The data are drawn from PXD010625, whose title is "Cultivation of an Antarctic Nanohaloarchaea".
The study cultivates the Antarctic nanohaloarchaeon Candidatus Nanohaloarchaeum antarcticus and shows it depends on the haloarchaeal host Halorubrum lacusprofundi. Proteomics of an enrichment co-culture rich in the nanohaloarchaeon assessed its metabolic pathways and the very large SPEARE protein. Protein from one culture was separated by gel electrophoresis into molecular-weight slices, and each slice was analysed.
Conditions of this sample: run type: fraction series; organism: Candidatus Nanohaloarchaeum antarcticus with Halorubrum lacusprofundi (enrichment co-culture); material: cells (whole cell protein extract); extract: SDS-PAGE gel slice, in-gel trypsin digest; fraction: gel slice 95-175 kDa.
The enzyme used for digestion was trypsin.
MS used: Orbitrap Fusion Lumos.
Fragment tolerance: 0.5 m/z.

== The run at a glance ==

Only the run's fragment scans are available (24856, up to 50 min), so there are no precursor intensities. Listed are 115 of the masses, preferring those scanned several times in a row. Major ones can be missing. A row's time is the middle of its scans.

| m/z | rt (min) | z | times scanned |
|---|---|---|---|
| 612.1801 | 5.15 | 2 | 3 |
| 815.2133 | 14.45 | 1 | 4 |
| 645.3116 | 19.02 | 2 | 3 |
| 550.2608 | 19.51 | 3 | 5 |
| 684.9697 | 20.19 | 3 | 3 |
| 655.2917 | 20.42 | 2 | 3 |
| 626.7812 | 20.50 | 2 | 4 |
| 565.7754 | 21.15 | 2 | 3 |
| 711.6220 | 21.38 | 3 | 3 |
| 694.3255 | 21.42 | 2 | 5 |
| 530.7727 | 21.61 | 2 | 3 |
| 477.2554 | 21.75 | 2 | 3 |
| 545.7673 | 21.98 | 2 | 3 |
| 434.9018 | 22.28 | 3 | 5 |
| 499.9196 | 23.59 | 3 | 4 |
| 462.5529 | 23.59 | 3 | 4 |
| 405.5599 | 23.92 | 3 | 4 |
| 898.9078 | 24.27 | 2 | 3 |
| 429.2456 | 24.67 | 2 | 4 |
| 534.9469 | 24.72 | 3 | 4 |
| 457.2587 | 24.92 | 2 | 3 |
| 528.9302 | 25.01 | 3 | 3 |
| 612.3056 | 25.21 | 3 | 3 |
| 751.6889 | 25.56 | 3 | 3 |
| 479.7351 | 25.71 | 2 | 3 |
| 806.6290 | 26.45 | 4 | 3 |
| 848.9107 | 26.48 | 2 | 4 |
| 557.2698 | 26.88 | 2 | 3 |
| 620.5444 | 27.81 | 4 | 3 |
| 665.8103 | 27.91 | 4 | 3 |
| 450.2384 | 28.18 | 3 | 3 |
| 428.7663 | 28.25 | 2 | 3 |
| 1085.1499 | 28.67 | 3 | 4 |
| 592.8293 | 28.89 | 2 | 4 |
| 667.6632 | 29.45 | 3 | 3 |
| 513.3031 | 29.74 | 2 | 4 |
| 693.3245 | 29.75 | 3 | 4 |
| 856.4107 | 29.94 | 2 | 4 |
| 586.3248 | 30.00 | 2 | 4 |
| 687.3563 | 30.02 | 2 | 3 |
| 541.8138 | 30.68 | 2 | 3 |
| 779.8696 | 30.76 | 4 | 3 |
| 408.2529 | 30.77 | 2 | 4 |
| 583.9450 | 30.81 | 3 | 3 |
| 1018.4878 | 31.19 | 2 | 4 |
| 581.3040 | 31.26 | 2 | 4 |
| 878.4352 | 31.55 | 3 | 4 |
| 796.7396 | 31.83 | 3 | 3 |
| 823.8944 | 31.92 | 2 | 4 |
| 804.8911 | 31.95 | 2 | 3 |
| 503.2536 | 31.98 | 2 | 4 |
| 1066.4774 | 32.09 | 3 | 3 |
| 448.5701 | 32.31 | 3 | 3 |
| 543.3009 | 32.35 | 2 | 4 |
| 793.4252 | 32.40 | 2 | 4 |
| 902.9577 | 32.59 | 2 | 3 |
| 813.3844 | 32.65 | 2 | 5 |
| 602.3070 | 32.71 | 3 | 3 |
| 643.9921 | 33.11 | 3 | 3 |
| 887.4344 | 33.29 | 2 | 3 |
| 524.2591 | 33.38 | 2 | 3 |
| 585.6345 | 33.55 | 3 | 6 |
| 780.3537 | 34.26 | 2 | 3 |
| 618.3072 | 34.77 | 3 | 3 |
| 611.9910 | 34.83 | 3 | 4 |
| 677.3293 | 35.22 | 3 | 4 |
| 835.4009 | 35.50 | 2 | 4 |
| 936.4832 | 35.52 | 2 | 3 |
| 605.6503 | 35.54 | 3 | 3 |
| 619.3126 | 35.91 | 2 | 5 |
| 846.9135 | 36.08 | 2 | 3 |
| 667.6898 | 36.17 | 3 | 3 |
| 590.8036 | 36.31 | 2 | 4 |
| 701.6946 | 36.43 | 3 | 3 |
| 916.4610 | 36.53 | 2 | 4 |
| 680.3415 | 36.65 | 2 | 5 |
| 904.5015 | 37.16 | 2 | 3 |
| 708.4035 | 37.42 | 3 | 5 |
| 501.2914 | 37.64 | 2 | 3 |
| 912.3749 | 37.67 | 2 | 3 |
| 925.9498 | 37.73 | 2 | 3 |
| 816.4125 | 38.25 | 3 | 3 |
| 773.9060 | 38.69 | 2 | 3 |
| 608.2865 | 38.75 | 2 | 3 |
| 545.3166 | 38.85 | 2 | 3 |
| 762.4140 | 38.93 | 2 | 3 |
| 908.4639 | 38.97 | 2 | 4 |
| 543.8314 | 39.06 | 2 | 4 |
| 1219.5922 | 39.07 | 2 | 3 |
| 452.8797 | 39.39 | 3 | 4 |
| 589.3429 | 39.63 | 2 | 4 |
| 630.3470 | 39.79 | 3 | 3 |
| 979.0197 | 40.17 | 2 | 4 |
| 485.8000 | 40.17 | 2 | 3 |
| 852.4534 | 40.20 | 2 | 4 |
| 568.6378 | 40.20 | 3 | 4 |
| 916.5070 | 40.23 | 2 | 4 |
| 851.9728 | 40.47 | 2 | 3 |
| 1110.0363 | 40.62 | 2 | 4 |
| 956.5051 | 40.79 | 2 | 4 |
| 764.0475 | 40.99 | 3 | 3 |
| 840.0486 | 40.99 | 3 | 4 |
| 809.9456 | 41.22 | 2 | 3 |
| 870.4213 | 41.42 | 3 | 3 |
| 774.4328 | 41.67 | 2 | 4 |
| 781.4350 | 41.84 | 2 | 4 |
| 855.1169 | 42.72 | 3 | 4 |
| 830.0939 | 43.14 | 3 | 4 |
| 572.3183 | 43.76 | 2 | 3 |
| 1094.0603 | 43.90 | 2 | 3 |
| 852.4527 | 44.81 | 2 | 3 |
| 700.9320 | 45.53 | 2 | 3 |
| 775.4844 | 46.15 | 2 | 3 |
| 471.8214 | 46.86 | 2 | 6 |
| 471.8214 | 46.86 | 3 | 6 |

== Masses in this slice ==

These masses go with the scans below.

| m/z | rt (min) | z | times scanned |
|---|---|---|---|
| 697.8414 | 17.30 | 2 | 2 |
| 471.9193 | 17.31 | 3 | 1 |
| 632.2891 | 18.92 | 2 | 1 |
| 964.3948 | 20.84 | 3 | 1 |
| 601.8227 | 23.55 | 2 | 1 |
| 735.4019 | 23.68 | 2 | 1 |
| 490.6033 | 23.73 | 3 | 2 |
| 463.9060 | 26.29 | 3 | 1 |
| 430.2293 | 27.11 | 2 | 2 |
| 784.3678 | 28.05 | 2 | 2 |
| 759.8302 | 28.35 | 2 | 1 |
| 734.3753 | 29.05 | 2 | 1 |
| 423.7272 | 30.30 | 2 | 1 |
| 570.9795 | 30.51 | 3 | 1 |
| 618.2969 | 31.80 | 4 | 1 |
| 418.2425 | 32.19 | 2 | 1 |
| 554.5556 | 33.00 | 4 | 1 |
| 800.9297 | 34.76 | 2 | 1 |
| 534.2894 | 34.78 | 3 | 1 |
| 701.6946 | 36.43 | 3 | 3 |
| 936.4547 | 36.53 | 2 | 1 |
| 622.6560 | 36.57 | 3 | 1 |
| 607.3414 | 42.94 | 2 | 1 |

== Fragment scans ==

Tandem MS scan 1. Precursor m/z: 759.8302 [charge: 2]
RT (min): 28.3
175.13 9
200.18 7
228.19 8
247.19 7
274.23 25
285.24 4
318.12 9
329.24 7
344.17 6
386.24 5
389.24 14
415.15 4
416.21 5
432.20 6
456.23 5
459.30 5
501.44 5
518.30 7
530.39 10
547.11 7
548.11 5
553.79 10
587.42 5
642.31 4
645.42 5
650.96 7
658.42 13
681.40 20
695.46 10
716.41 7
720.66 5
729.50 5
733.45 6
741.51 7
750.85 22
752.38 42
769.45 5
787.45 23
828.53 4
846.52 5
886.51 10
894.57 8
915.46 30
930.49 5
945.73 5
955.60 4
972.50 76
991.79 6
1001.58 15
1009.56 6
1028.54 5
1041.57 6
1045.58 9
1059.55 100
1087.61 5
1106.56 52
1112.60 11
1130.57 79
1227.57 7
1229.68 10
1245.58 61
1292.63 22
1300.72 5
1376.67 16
Assigned peaks:
mz,ion
175.13,y1
518.30,y4
681.40,y5
752.38,y6
915.46,y7
972.50,y8
1059.55,y9
530.39,y9^2
1130.57,y10
1245.58,y11
1376.67,y12
1001.58,b10
1041.57,y9-18
432.20,a5
274.23,b3 or y2
389.24,b4 or y3
1112.60,y10-18 or b11-18
750.85,prec-18^2
Likeliest peptide: AAMDASGYAYEDVR
Probability correct: 99%

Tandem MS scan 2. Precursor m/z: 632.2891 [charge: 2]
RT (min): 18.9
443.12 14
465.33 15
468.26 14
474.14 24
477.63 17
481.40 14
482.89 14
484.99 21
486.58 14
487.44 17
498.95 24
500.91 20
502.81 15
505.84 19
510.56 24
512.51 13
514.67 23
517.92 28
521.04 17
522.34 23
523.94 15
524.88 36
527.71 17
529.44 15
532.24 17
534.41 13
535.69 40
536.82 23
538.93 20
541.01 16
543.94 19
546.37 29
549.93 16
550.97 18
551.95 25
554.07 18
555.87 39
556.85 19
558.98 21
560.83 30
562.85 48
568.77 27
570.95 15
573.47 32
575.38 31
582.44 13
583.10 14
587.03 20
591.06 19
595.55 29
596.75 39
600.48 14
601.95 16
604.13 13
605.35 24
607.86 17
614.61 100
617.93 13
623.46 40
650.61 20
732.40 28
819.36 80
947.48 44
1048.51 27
Assigned peaks:
mz,ion
546.37,y4
732.40,y6
819.36,y7
947.48,y8
1048.51,y9
524.88,y9^2
532.24,b6
623.46,prec-18^2
Likeliest peptide: GSATQSGEHAYR
Probability correct: 95%

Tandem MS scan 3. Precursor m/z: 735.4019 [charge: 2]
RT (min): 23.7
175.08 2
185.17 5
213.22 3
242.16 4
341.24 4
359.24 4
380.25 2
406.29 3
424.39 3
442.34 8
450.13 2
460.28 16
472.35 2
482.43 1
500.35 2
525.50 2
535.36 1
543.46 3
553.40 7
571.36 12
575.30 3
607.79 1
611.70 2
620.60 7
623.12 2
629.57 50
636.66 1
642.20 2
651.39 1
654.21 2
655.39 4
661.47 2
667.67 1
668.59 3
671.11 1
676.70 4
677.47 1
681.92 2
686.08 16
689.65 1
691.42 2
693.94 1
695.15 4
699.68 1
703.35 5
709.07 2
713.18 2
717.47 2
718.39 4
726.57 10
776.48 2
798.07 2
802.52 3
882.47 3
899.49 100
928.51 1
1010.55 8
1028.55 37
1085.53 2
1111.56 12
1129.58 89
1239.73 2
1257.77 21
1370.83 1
Assigned peaks:
mz,ion
460.28,y4
575.30,y5
703.35,y6
802.52,y7
899.49,y8
1028.55,y9
1129.58,y10
1257.77,y11
629.57,y11^2
686.08,y12^2
213.22,b2
341.24,b3
442.34,b4
571.36,b5
668.59,b6
1010.55,b9
882.47,y8-17
1111.56,y10-18
424.39,b4-18
553.40,b5-18
185.17,a2
543.46,a5
726.57,prec-18^2
Likeliest peptide: VLKTEPVQDGVER
Probability correct: 99%

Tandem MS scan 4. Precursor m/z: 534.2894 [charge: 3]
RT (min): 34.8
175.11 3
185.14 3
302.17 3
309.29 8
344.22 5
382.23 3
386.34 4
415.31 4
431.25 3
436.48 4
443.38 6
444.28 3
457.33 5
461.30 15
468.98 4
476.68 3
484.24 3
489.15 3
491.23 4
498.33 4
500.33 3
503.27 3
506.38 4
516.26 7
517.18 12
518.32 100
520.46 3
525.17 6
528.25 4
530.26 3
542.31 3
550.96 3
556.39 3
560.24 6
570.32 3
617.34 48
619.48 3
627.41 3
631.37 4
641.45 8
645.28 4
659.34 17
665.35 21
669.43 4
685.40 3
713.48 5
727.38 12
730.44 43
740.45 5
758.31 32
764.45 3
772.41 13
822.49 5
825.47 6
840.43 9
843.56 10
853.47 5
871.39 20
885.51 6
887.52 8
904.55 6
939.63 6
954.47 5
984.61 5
Assigned peaks:
mz,ion
175.11,y1
461.30,y4
518.32,y5
617.34,y6
730.44,y7
843.56,y8
302.17,b3
415.31,b4
530.26,b5
659.34,b6
758.31,b7
871.39,b8
984.61,b9
542.31,b10^2
500.33,y5-18
853.47,b8-18
641.45,y12-18^2 or b6-18
Likeliest peptide: VSDIDEVILVGGQTR
Probability correct: 99%

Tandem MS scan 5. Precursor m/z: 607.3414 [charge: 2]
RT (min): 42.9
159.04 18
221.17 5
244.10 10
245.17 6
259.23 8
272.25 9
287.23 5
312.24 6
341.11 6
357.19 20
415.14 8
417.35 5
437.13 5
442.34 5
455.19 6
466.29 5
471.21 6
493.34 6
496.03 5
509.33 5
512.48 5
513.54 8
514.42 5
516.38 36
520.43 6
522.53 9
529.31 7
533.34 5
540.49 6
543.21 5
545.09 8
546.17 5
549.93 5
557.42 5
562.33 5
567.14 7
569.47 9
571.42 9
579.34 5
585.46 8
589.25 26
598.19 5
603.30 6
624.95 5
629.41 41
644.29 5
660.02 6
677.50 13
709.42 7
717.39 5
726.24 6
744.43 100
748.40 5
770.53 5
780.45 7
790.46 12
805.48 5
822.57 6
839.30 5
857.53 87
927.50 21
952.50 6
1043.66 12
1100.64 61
Assigned peaks:
mz,ion
516.38,y4
629.41,y5
744.43,y6
857.53,y7
1043.66,y8
522.53,y8^2
1100.64,y9
357.19,b3
585.46,b5
513.54,y8-18^2
442.34,a4
159.04,imm W
Likeliest peptide: IGWLDLPMLR
Probability correct: 99%

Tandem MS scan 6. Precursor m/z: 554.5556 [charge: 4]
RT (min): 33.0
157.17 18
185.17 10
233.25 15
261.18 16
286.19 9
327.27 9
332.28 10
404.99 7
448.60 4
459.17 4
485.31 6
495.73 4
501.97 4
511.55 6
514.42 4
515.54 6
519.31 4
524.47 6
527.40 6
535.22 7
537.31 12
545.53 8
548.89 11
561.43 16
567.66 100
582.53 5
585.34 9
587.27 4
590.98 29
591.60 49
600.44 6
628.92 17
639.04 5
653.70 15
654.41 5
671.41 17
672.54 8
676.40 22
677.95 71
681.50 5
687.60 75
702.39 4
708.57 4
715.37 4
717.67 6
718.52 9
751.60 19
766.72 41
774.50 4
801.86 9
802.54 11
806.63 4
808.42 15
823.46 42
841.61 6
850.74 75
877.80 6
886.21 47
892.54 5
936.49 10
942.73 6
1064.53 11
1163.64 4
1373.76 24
Assigned peaks:
mz,ion
485.31,y3
600.44,y4
671.41,y5
808.42,y6
404.99,y6^2
936.49,y7
1064.53,y8
1163.64,y9
582.53,y9^2
639.04,y10^2
1373.76,y11
687.60,y11^2
751.60,y12^2
801.86,y13^2
850.74,y14^2
886.21,y15^2
590.98,y15^3
942.73,y16^2
628.92,y16^3
677.95,y17^3
185.17,b2
332.28,b3
654.41,y5-17
841.61,y14-18^2
157.17,a2 or y1-18
567.66,y14^3 or b11-18^2
672.54,y5 M+1
Likeliest peptide: ALFLAPTKPLVQQHADFYR
Probability correct: 99%

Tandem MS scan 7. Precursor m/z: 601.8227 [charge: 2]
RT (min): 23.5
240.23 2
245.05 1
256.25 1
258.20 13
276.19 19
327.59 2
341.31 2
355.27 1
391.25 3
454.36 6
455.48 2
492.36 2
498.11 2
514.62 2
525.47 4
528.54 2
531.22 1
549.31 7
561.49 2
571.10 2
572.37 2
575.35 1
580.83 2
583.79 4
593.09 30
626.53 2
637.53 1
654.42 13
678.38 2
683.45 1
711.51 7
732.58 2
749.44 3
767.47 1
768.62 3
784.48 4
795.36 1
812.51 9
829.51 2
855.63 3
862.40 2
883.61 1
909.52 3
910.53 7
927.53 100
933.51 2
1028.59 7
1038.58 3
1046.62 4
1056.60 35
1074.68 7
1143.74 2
Assigned peaks:
mz,ion
276.19,y2
391.25,y3
549.31,y5
678.38,y6
749.44,y7
933.51,y9
1046.62,y10
454.36,b4
525.47,b5
654.42,b6
711.51,b7
812.51,b8
927.53,b9
1056.60,b10
258.20,y2-18
909.52,b9-18
910.53,b9-17
1038.58,b10-18
784.48,a8
593.09,prec-18^2
455.48,b4 M+1
Likeliest peptide: RIALAEGTDEK
Probability correct: 99%

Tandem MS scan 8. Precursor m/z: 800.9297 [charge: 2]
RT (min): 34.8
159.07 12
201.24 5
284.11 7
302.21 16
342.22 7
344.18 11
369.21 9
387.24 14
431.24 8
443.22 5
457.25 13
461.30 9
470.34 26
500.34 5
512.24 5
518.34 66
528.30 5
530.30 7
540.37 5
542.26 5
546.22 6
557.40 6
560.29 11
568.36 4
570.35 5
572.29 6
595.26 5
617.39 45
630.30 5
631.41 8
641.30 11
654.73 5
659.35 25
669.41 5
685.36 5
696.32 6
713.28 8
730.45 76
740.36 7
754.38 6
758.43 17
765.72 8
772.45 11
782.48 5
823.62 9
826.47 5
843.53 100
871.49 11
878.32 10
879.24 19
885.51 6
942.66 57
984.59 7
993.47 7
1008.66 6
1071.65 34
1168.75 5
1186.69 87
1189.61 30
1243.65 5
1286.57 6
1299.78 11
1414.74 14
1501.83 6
Same neutral mass as scan 4, in a different charge state and at about the same time. Recurring here: scan 4's b7, b8, b9, y4, y5, y6, y7 and y8.
Assigned peaks:
mz,ion
461.30,y4
518.34,y5
617.39,y6
730.45,y7
843.53,y8
942.66,y9
1071.65,y10
1186.69,y11
1299.78,y12
1414.74,y13
1501.83,y14
302.21,b3
530.30,b5
659.35,b6
758.43,b7
871.49,b8
984.59,b9
443.22,y4-18
500.34,y5-18
826.47,y8-17
1168.75,y11-18
284.11,b3-18
512.24,b5-18
641.30,b6-18
740.36,b7-18
159.07,a2
631.41,a6
387.24,a4 or y3-17
Likeliest peptide: VSDIDEVILVGGQTR
Probability correct: 99%

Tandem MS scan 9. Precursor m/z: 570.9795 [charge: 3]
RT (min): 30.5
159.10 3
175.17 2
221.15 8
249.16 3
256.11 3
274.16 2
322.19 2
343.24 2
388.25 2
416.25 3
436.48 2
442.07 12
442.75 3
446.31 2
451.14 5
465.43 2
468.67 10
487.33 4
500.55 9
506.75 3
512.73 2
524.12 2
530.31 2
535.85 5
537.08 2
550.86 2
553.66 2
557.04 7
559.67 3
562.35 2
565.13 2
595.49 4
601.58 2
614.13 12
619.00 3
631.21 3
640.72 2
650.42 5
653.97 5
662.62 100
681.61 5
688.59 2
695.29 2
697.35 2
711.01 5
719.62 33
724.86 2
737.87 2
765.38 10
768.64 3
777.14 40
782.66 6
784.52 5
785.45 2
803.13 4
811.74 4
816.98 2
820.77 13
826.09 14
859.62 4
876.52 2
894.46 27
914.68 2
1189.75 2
Assigned peaks:
mz,ion
175.17,y1
500.55,y9^2
557.04,y10^2
614.13,y11^2
662.62,y12^2
719.62,y13^2
777.14,y14^2
820.77,y15^2
159.10,b2
274.16,b3
388.25,b4
784.52,y7-17
256.11,b3-18
442.07,y12^3 or y8-18^2
785.45,y7-17 M+1
Likeliest peptide: ASDNPNLVVLAATNRR
Probability correct: 99%

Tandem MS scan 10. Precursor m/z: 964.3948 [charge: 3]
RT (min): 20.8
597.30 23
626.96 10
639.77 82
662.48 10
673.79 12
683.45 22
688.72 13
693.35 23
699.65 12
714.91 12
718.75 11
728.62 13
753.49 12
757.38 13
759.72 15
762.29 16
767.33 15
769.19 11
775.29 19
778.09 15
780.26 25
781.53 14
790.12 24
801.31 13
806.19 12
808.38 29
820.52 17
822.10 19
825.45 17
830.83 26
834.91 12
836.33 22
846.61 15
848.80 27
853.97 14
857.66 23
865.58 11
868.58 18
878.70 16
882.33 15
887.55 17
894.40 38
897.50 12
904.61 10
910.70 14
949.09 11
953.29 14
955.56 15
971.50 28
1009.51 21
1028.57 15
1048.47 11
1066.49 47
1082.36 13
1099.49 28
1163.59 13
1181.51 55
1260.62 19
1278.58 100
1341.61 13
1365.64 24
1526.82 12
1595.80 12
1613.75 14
Assigned peaks: no assignments
Likeliest peptide: none found

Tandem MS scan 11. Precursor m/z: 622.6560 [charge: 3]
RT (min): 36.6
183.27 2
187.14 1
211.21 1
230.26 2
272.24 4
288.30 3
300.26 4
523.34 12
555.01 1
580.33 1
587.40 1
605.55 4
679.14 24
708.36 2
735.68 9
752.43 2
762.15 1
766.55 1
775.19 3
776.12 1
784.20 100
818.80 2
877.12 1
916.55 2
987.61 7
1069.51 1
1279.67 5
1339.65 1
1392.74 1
Assigned peaks:
mz,ion
288.30,y2
605.55,y10^2
679.14,y11^2
735.68,y12^2
784.20,y13^2
523.34,y13^3
300.26,b2
775.19,y13-18^2
272.24,a2
916.55,a8
Likeliest peptide: LWPIFTGERGEYELR
Probability correct: 99%

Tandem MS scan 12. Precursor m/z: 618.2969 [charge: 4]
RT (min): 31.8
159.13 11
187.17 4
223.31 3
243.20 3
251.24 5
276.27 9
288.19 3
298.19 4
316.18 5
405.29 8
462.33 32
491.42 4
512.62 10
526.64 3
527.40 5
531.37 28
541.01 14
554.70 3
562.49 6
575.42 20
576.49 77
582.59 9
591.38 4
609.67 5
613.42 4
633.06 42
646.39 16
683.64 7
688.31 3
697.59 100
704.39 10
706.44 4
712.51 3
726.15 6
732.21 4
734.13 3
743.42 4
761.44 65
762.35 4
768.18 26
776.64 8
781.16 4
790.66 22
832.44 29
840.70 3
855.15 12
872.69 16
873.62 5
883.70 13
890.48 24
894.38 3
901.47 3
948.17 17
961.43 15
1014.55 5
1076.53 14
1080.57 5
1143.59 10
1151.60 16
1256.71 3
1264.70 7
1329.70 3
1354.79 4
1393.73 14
Assigned peaks:
mz,ion
276.27,y2
405.29,y3
462.33,y4
575.42,y5
288.19,y5^2
704.39,y6
761.44,y7
890.48,y8
1076.53,y9
894.38,b8
491.42,b9^2
1080.57,b10
541.01,b10^2
1151.60,b11
576.49,b11^2
1264.70,b12
633.06,b12^2
1393.73,b13
697.59,b13^2
790.66,b14^2
855.15,b15^2
883.70,b16^2
948.17,b17^2
743.42,y7-18
872.69,y16-18^2
159.13,imm W
Likeliest peptide: HVEEGRADSVAIEWEGELGETR isolated at M+1
Probability correct: 99%

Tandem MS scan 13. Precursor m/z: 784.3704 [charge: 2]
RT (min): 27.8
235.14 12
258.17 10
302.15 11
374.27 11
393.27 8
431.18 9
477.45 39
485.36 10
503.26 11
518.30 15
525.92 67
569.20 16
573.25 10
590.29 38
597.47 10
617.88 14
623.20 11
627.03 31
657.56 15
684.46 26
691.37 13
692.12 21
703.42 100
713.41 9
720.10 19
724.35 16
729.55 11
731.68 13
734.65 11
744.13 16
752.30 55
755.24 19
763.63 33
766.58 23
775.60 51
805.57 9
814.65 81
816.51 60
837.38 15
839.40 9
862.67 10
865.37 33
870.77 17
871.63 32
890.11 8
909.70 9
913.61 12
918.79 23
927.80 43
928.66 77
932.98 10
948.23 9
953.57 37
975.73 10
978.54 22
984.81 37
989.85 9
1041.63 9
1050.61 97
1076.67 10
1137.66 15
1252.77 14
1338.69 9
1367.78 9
Assigned peaks:
mz,ion
374.27,y3
503.26,y4
590.29,y5
703.42,y6
816.51,y7
953.57,y8
477.45,y8^2
1050.61,y9
525.92,y9^2
1137.66,y10
1252.77,y11
627.03,y11^2
1367.78,y12
684.46,y12^2
720.10,y13^2
431.18,b4
518.30,b5
752.30,b7
865.37,b8
978.54,b9
485.36,y4-18
724.35,a7
837.38,a8
775.60,prec-18^2
Likeliest peptide: [+42.0106]-SADDSPHILSEQAR
Probability correct: 99%

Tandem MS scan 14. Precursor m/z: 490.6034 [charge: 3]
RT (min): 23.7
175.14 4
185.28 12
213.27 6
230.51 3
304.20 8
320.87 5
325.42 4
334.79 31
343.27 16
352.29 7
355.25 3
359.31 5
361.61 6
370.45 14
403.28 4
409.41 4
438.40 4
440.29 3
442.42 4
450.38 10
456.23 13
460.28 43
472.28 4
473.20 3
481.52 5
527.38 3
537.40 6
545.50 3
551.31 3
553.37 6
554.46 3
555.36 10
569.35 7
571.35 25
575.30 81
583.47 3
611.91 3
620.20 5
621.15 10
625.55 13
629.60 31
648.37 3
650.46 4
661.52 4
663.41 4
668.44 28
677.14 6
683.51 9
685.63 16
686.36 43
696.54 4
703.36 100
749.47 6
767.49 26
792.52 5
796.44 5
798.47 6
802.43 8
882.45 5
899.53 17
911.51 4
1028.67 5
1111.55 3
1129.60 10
Same neutral mass as scan 3, at another charge and at about the same time. Shared peaks include scan 3's y5, y6, y7, y8, y9, y10, y11^2 and y12^2.
Assigned peaks:
mz,ion
175.14,y1
304.20,y2
403.28,y3
460.28,y4
575.30,y5
703.36,y6
352.29,y6^2
802.43,y7
899.53,y8
450.38,y8^2
1028.67,y9
1129.60,y10
629.60,y11^2
686.36,y12^2
213.27,b2
442.42,b4
571.35,b5
668.44,b6
334.79,b6^2
767.49,b7
648.37,b12^2
343.27,y6-18^2
882.45,y8-17
1111.55,y10-18
553.37,b5-18
650.46,b6-18
749.47,b7-18
185.28,a2
554.46,b5-18 M+1
Likeliest peptide: VLKTEPVQDGVER
Probability correct: 99%

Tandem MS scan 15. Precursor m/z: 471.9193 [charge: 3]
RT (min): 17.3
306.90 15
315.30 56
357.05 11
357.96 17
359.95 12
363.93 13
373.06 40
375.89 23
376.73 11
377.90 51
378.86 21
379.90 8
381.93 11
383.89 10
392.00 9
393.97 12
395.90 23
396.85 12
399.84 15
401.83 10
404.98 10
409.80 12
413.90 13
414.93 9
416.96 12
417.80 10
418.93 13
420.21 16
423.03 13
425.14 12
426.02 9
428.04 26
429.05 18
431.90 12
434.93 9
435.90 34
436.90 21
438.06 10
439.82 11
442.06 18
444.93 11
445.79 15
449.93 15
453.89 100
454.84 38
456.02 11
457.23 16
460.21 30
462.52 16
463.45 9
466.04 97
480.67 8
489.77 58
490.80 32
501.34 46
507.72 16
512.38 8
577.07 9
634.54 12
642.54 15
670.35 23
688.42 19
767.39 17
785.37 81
Assigned peaks:
mz,ion
501.34,y4
670.35,b6
785.37,b7
457.23,b8^2
373.06,y6^2 or y3
466.04,prec-18^3
Likeliest peptide: EARPSEN[+0.9840]KKTPR
Probability correct: 98%

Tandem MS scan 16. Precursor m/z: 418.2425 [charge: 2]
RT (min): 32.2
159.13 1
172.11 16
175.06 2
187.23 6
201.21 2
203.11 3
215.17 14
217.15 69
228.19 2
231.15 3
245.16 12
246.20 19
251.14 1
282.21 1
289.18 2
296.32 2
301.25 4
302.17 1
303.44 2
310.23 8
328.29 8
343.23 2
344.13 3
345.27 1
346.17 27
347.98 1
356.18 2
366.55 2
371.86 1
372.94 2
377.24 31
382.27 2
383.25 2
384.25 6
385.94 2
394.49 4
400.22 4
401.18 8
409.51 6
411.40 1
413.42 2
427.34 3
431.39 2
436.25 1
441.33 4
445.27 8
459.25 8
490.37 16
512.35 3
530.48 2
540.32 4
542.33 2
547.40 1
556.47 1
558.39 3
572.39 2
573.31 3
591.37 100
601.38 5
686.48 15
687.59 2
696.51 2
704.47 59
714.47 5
Assigned peaks:
mz,ion
246.20,y2
377.24,y3
490.37,y4
591.37,y5
704.47,y6
245.16,b2
346.17,b3
459.25,b4
686.48,y6-18
441.33,b4-18
217.15,a2
687.59,y6-18 M+1
Likeliest peptide: MLTIMVK
Probability correct: 99%

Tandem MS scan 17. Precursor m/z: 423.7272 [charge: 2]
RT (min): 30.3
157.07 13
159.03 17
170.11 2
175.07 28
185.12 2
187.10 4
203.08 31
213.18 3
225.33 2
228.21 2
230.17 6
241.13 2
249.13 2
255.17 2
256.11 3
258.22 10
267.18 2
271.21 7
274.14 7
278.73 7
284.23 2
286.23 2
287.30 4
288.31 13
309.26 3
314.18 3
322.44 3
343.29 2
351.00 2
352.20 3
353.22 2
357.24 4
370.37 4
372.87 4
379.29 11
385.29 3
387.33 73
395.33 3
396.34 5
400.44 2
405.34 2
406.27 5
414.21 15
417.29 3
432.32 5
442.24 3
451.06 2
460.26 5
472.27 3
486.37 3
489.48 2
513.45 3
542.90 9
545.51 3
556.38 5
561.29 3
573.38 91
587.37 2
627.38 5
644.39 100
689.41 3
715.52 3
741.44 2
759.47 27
Assigned peaks:
mz,ion
288.31,y2
387.33,y3
573.38,y4
644.39,y5
759.47,y6
203.08,b2
274.14,b3
460.26,b4
157.07,y1-18
271.21,y2-17
556.38,y4-17
627.38,y5-17
741.44,y6-18
185.12,b2-18
256.11,b3-18
442.24,b4-18
175.07,a2 or y1
159.03,imm W
Likeliest peptide: SDAWVIR
Probability correct: 99%

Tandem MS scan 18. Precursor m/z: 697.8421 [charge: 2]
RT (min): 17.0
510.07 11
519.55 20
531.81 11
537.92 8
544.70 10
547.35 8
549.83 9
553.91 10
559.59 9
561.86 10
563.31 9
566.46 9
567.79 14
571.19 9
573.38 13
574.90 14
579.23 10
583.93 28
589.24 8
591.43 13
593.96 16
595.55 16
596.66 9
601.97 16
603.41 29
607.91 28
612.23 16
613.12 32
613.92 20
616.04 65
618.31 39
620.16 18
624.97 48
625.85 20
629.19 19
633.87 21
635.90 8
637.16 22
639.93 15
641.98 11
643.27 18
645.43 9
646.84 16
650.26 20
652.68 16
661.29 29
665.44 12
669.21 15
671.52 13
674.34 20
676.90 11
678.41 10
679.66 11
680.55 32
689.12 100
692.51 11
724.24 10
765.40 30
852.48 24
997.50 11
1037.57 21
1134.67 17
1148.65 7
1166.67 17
Assigned peaks:
mz,ion
765.40,y6
852.48,y7
1037.57,y9
519.55,y9^2
1166.67,y10
997.50,b9
1134.67,b10
624.97,b11^2
1148.65,y10-18
612.23,b6-18
689.12,prec-18^2
Likeliest peptide: EVEGQSPNRHNK
Probability correct: 90%

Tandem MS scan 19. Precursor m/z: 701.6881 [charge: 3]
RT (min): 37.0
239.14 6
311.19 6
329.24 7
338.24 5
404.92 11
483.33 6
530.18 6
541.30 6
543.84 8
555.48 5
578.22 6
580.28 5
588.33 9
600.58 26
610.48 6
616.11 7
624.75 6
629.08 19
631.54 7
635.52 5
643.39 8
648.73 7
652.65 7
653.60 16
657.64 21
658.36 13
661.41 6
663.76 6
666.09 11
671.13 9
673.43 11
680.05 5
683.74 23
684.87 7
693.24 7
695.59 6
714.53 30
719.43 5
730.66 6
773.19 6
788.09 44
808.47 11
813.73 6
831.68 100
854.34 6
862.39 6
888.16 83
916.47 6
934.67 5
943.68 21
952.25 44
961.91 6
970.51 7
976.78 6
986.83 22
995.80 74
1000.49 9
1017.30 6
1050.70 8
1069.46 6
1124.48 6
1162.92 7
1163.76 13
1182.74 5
Assigned peaks:
mz,ion
338.24,y2
808.47,y6
404.92,y6^2
543.84,y8^2
600.58,y9^2
657.64,y10^2
714.53,y11^2
788.09,y12^2
831.68,y13^2
888.16,y14^2
952.25,y15^2
995.80,y16^2
329.24,b3
311.19,b3-18
1000.49,b9-17
986.83,y16-18^2 or y16-17^2
Likeliest peptide: ISQLSFLDLYDQGREYR
Probability correct: 99%

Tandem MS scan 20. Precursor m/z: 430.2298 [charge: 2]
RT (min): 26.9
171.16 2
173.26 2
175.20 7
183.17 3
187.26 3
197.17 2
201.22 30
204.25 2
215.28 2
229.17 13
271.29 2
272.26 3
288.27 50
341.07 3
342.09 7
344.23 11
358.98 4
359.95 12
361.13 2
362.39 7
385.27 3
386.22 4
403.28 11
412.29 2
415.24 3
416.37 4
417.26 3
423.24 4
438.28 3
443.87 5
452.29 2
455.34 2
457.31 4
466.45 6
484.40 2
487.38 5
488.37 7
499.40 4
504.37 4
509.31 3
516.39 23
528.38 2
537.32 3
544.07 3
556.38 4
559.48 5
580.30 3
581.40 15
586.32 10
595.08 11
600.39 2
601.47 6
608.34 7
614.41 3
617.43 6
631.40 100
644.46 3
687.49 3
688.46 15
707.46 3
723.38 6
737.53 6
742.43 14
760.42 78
Assigned peaks:
mz,ion
175.20,y1
288.27,y2
403.28,y3
516.39,y4
631.40,y5
760.42,y6
229.17,b2
344.23,b3
457.31,b4
385.27,y3-18
386.22,y3-17
614.41,y5-17
742.43,y6-18
201.22,a2
Likeliest peptide: VEDIDLR
Probability correct: 98%

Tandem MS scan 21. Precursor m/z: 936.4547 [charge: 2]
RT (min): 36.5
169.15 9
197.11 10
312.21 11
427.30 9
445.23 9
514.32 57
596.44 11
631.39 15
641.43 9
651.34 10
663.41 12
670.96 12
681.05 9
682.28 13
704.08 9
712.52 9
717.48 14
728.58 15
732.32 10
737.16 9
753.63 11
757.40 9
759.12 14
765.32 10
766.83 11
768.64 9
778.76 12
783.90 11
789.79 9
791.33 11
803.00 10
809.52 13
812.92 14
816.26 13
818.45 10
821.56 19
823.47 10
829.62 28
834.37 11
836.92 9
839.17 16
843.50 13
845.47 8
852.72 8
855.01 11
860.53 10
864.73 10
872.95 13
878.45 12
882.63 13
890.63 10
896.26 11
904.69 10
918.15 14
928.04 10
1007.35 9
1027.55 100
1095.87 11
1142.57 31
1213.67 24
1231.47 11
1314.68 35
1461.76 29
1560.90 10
Assigned peaks:
mz,ion
514.32,y4
728.58,y6
843.50,y7
1027.55,y9
1142.57,y10
1213.67,y11
1314.68,y12
1461.76,y13
1560.90,y14
829.62,y15^2
312.21,b3
845.47,b8
197.11,b2-18
641.43,b6-18
712.52,b7-18
631.39,a6
Likeliest peptide: DVPVFTADPSDVDPLER
Probability correct: 99%

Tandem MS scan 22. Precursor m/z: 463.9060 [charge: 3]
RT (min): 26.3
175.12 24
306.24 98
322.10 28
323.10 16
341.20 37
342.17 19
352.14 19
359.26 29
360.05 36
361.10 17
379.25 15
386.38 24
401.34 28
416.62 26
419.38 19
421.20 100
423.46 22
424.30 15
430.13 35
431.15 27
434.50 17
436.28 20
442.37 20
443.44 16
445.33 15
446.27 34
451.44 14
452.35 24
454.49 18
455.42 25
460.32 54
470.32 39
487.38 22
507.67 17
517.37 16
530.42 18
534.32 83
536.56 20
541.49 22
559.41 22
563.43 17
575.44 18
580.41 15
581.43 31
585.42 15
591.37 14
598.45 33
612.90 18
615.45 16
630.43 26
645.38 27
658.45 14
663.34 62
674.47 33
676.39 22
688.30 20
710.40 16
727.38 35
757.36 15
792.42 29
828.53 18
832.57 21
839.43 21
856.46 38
Assigned peaks:
mz,ion
175.12,y1
306.24,y2
421.20,y3
534.32,y4
663.34,y5
792.42,y6
341.20,b3
470.32,b4
598.45,b5
727.38,b6
856.46,b7
580.41,b5-18
442.37,a4
Likeliest peptide: KLVEQEEIDMR
Probability correct: 99%

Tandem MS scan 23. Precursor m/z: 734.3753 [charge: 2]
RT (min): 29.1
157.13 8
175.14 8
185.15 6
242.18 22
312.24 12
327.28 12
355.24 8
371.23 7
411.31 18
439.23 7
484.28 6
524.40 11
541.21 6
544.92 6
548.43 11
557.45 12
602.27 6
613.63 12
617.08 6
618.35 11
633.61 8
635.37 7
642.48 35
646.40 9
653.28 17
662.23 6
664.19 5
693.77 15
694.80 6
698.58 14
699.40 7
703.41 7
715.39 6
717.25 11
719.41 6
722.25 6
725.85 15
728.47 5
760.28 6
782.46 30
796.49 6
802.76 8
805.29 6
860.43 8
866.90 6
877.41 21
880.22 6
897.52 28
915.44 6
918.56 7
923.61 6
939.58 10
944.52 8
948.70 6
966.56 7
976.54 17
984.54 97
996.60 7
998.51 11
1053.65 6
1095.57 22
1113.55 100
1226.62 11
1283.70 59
Assigned peaks:
mz,ion
175.14,y1
312.24,y2
411.31,y3
524.40,y4
653.28,y5
782.46,y6
897.52,y7
984.54,y8
1113.55,y9
557.45,y9^2
1226.62,y10
1283.70,y11
642.48,y11^2
185.15,b2
242.18,b3
355.24,b4
484.28,b5
944.52,b9
635.37,y5-18
966.56,y8-18
1095.57,y9-18
548.43,y9-18^2
633.61,y11-18^2
327.28,a4
157.13,y1-18 or a2
Likeliest peptide: ALGLESDEEIVHR
Probability correct: 99%

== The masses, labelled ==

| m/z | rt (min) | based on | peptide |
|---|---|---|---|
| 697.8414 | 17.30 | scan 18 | EVEGQSPNRHNK |
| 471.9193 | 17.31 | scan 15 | EARPSEN[+0.9840]KKTPR |
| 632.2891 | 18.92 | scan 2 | GSATQSGEHAYR |
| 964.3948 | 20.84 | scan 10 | unknown |
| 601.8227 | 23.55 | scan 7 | RIALAEGTDEK |
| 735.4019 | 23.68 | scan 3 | VLKTEPVQDGVER |
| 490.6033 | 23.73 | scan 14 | VLKTEPVQDGVER |
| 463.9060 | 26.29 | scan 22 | KLVEQEEIDMR |
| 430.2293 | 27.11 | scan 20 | VEDIDLR |
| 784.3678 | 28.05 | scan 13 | [+42.0106]-SADDSPHILSEQAR |
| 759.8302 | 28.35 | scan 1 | AAMDASGYAYEDVR |
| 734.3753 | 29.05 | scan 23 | ALGLESDEEIVHR |
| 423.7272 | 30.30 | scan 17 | SDAWVIR |
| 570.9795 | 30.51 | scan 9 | ASDNPNLVVLAATNRR |
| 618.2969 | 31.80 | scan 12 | HVEEGRADSVAIEWEGELGETR isolated at M+1 |
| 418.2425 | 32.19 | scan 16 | MLTIMVK |
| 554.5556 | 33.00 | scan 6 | ALFLAPTKPLVQQHADFYR |
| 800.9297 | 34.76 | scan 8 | VSDIDEVILVGGQTR |
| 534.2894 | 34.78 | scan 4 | VSDIDEVILVGGQTR |
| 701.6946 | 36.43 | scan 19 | ISQLSFLDLYDQGREYR |
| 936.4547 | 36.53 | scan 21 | DVPVFTADPSDVDPLER |
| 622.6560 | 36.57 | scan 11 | LWPIFTGERGEYELR |
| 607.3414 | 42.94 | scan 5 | IGWLDLPMLR |